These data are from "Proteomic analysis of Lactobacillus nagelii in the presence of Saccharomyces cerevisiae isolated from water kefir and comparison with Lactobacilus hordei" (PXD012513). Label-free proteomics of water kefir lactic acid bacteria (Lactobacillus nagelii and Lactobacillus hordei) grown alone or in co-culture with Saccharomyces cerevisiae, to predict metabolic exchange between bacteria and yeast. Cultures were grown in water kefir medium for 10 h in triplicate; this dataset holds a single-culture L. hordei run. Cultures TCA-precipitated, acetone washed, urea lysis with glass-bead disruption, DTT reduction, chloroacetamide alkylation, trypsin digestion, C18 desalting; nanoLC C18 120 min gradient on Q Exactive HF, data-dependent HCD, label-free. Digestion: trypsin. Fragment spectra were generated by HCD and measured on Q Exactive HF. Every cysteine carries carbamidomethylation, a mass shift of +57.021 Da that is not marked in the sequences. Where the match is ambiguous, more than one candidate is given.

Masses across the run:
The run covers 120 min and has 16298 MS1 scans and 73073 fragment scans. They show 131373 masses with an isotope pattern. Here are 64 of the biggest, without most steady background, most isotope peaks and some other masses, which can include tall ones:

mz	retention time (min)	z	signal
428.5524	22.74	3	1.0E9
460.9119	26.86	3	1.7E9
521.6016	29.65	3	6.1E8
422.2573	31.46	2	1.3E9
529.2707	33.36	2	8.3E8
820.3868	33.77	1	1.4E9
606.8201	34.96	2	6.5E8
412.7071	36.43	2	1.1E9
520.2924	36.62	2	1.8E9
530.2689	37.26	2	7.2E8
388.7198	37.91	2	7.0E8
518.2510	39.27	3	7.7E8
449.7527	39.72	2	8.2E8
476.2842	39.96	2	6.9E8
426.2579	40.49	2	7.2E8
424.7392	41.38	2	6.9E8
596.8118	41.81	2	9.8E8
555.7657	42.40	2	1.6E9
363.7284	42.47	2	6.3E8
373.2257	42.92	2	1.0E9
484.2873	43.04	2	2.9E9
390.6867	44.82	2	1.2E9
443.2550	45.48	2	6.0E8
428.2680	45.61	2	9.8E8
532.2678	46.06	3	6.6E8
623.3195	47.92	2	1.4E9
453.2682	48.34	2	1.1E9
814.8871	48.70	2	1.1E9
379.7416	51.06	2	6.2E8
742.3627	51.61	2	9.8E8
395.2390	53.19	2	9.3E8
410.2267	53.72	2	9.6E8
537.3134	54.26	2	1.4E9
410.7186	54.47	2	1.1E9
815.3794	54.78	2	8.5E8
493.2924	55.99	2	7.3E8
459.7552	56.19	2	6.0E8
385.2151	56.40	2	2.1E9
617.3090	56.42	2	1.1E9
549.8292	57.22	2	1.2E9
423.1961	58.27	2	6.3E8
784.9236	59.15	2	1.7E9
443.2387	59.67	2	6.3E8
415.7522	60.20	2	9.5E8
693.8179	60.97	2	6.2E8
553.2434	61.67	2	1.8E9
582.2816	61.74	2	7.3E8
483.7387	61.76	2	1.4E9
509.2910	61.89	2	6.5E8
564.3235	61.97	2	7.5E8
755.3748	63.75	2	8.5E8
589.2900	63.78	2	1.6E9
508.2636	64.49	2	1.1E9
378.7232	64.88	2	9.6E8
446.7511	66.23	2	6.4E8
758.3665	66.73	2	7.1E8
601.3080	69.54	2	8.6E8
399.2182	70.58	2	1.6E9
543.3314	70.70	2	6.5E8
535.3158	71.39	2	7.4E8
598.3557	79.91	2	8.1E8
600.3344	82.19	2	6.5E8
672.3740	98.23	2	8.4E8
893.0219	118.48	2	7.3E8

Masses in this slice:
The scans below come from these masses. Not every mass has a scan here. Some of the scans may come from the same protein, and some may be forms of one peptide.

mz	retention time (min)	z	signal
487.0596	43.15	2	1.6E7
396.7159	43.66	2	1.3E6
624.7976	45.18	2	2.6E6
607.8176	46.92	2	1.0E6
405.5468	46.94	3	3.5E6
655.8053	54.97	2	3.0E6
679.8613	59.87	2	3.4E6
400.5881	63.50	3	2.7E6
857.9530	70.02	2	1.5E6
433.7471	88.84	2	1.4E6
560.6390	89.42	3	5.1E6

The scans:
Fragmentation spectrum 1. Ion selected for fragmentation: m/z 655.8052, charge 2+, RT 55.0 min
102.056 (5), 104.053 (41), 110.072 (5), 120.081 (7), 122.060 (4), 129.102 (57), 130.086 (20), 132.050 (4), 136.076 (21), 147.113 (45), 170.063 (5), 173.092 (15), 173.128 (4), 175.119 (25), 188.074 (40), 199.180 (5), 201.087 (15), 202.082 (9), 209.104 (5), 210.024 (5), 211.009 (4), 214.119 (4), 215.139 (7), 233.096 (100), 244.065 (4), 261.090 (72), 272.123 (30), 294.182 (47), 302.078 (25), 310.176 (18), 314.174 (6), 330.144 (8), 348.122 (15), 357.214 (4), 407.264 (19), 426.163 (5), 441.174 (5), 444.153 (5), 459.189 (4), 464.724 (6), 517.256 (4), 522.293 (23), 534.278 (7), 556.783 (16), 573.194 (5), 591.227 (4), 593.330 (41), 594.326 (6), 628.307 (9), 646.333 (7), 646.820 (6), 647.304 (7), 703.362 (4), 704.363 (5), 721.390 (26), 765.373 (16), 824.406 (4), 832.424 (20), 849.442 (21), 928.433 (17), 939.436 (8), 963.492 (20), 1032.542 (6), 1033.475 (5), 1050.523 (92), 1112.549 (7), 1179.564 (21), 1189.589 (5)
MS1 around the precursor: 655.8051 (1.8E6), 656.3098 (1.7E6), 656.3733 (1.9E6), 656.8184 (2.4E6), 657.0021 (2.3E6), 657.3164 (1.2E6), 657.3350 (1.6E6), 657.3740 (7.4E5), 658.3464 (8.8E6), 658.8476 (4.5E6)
Candidate: MESNQQADLFK (99%)
Fragment matches:
147.113 y1
294.182 y2
407.264 y3
522.293 y4
593.330 y5
721.390 y6
849.442 y7
963.492 y8
1050.523 y9
1179.564 y10
261.090 b2
348.122 b3
129.102 y1-H2O
130.086 y1-NH3
704.363 y6-NH3
832.424 y7-NH3
517.256 y9-NH3++
444.153 b4-H2O
573.194 b5-NH3
233.096 a2
202.082 internal-SN
102.056 Imm-E
104.053 Imm-M
120.081 Imm-F

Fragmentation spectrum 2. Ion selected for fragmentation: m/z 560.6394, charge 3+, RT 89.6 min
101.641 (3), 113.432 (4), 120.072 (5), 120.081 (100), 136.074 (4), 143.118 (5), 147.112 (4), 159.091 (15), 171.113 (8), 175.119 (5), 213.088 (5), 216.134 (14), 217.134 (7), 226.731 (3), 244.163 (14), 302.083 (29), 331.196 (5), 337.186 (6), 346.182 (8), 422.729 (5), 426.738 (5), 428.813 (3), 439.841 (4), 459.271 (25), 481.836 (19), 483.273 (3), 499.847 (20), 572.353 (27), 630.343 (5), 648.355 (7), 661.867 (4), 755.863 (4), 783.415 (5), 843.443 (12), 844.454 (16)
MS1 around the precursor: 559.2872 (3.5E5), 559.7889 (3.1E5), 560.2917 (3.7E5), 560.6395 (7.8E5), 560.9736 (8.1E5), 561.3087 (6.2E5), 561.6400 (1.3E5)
Candidate: unknown

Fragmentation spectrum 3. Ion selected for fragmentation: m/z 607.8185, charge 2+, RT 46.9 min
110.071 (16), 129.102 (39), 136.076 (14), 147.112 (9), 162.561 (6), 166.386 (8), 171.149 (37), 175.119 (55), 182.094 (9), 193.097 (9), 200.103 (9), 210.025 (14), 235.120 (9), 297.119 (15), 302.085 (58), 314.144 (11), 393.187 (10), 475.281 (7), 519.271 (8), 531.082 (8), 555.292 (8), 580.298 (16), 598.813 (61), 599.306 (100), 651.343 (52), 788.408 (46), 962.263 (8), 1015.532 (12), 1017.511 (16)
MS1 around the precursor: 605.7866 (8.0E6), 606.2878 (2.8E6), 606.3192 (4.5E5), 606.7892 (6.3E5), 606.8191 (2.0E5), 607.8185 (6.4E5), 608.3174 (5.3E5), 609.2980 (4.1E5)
Candidate: QANLHALYER (99%)
Fragment matches:
175.119 y1
580.298 y4
651.343 y5
788.408 y6
1015.532 y8
200.103 b2
314.144 b3
182.094 b2-H2O
297.119 b3-NH3
598.813 prec-H2O++
599.306 prec-NH3++
110.071 Imm-H
136.076 Imm-Y

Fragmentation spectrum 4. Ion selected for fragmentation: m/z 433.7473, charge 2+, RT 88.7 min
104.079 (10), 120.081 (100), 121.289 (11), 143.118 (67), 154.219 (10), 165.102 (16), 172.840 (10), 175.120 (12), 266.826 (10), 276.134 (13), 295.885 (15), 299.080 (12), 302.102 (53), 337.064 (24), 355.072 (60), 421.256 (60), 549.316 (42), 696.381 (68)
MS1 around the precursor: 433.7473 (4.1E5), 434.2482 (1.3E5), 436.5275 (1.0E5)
Candidate: GLFQFVR (95%)
Fragment matches:
175.120 y1
421.256 y3
549.316 y4
696.381 y5
143.118 a2
276.134 internal-FQ
120.081 Imm-F

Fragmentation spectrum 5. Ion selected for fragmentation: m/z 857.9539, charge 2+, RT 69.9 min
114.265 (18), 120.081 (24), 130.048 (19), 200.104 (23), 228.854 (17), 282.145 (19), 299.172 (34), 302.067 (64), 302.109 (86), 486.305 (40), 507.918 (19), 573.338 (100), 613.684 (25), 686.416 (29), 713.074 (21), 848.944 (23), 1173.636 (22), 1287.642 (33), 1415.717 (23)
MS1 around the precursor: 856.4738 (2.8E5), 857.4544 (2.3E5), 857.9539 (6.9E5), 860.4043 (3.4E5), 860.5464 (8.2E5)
Candidate: QAVQDQQMVLSPTIR at M+1 (90%)
Fragment matches:
486.305 y4
573.338 y5
686.416 y6
1415.717 y12
200.104 b2
299.172 b3
282.145 b3-NH3
848.944 prec-NH3++

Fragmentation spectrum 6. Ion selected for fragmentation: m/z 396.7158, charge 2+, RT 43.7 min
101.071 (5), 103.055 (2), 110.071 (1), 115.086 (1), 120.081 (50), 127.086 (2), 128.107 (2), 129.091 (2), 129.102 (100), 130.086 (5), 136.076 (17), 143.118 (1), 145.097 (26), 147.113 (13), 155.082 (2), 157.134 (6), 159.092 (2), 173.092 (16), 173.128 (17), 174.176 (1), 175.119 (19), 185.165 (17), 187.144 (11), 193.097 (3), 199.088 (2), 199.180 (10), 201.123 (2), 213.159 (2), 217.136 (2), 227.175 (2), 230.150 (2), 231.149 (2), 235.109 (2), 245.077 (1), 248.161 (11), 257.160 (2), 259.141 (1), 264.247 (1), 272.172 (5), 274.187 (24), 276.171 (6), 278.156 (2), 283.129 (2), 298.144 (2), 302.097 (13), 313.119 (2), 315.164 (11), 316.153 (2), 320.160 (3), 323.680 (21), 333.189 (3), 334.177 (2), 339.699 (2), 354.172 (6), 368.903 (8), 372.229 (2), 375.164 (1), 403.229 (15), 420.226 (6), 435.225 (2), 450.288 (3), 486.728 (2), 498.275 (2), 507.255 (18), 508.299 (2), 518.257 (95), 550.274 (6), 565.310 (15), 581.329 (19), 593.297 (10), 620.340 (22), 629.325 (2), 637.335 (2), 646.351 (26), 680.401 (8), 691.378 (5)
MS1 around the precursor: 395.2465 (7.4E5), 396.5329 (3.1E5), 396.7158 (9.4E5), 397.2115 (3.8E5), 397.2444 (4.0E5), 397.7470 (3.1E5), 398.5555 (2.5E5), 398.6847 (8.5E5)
Candidate: TAISSWK (99%)
Fragment matches:
147.113 y1
333.189 y2
420.226 y3
507.255 y4
620.340 y5
691.378 y6
173.092 b2
129.102 y1-H2O
130.086 y1-NH3
155.082 b2-H2O
145.097 a2
159.092 Imm-W

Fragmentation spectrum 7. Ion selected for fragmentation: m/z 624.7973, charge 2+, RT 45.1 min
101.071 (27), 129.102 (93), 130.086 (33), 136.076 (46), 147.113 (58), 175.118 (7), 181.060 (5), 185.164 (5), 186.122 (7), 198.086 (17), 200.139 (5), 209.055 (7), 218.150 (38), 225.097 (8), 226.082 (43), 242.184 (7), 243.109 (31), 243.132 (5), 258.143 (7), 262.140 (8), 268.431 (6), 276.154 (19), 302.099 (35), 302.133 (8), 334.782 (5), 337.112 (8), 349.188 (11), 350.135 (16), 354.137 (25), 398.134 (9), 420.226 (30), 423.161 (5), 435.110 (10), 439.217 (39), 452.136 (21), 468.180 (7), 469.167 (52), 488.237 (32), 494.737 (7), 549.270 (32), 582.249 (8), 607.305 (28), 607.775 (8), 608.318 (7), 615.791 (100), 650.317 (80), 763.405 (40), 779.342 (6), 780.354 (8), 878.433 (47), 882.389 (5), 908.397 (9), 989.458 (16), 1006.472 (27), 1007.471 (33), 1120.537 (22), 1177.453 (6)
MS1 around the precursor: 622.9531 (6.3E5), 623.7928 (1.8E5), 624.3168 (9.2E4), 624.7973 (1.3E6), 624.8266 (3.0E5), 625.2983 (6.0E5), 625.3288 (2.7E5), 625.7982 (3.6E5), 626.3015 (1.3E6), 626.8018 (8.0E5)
Candidate: QNQDLTEAMAK (99%)
Fragment matches:
147.113 y1
218.150 y2
349.188 y3
420.226 y4
549.270 y5
650.317 y6
763.405 y7
878.433 y8
1006.472 y9
1120.537 y10
243.109 b2
129.102 y1-H2O
130.086 y1-NH3
200.139 y2-H2O
989.458 y9-NH3
494.737 y9-H2O++
225.097 b2-H2O
226.082 b2-NH3
354.137 b3-NH3
468.180 b4-H2O
469.167 b4-NH3
582.249 b5-NH3
882.389 b8-H2O
101.071 a1
615.791 prec-H2O++
302.133 internal-TEA
1007.471 y9 iso1

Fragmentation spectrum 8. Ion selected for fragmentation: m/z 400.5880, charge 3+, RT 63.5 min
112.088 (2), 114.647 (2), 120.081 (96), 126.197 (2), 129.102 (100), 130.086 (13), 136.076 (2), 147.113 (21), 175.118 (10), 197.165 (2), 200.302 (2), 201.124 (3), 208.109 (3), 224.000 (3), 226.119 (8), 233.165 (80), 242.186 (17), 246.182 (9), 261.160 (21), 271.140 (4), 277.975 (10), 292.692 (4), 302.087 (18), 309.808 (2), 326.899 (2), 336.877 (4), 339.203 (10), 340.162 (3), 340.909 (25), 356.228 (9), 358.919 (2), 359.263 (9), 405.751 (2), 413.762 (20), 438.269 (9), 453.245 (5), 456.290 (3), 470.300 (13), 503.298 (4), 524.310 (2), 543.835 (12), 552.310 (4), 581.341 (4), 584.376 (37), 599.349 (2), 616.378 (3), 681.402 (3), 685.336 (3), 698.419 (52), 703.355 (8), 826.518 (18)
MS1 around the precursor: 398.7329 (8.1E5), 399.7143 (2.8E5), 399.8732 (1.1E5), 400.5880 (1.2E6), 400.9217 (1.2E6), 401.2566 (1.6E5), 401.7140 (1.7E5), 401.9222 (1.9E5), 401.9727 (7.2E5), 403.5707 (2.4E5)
Candidate: LFLKNPQLVK (99%)
Fragment matches:
147.113 y1
246.182 y2
359.263 y3
584.376 y5
292.692 y5++
698.419 y6
826.518 y7
413.762 y7++
470.300 y8++
543.835 y9++
261.160 b2
616.378 b5
129.102 y1-H2O
130.086 y1-NH3
681.402 y6-NH3
356.228 b3-H2O
599.349 b5-NH3
233.165 a2
226.119 internal-PQ
242.186 internal-LK
339.203 internal-PQL
340.162 internal-NPQ
438.269 internal-PQLV
453.245 internal-NPQL
503.298 internal-FLKN
120.081 Imm-F

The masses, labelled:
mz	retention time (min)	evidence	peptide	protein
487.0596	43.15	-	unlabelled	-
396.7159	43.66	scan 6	TAISSWK	addA
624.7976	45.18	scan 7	QNQDLTEAMAK	addA
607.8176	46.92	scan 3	QANLHALYER	addA
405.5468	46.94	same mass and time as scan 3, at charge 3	QANLHALYER	addA
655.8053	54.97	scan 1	MESNQQADLFK	addA
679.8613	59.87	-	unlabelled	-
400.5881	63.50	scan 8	LFLKNPQLVK	addA
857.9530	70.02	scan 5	QAVQDQQMVLSPTIR at M+1	addA
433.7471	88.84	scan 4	GLFQFVR	addA
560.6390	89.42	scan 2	unlabelled	-

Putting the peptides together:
- Scans 1, 3, 4, 5, 6, 7 and 8: 7 peptides of ATP-dependent helicase/nuclease subunit A (addA, A0A3Q8C8E3, Liquorilactobacillus hordei). These scans cover residues 746-755, 766-772, 780-790, 896-917, 970-980 and 1133-1142 of its 1245 residues.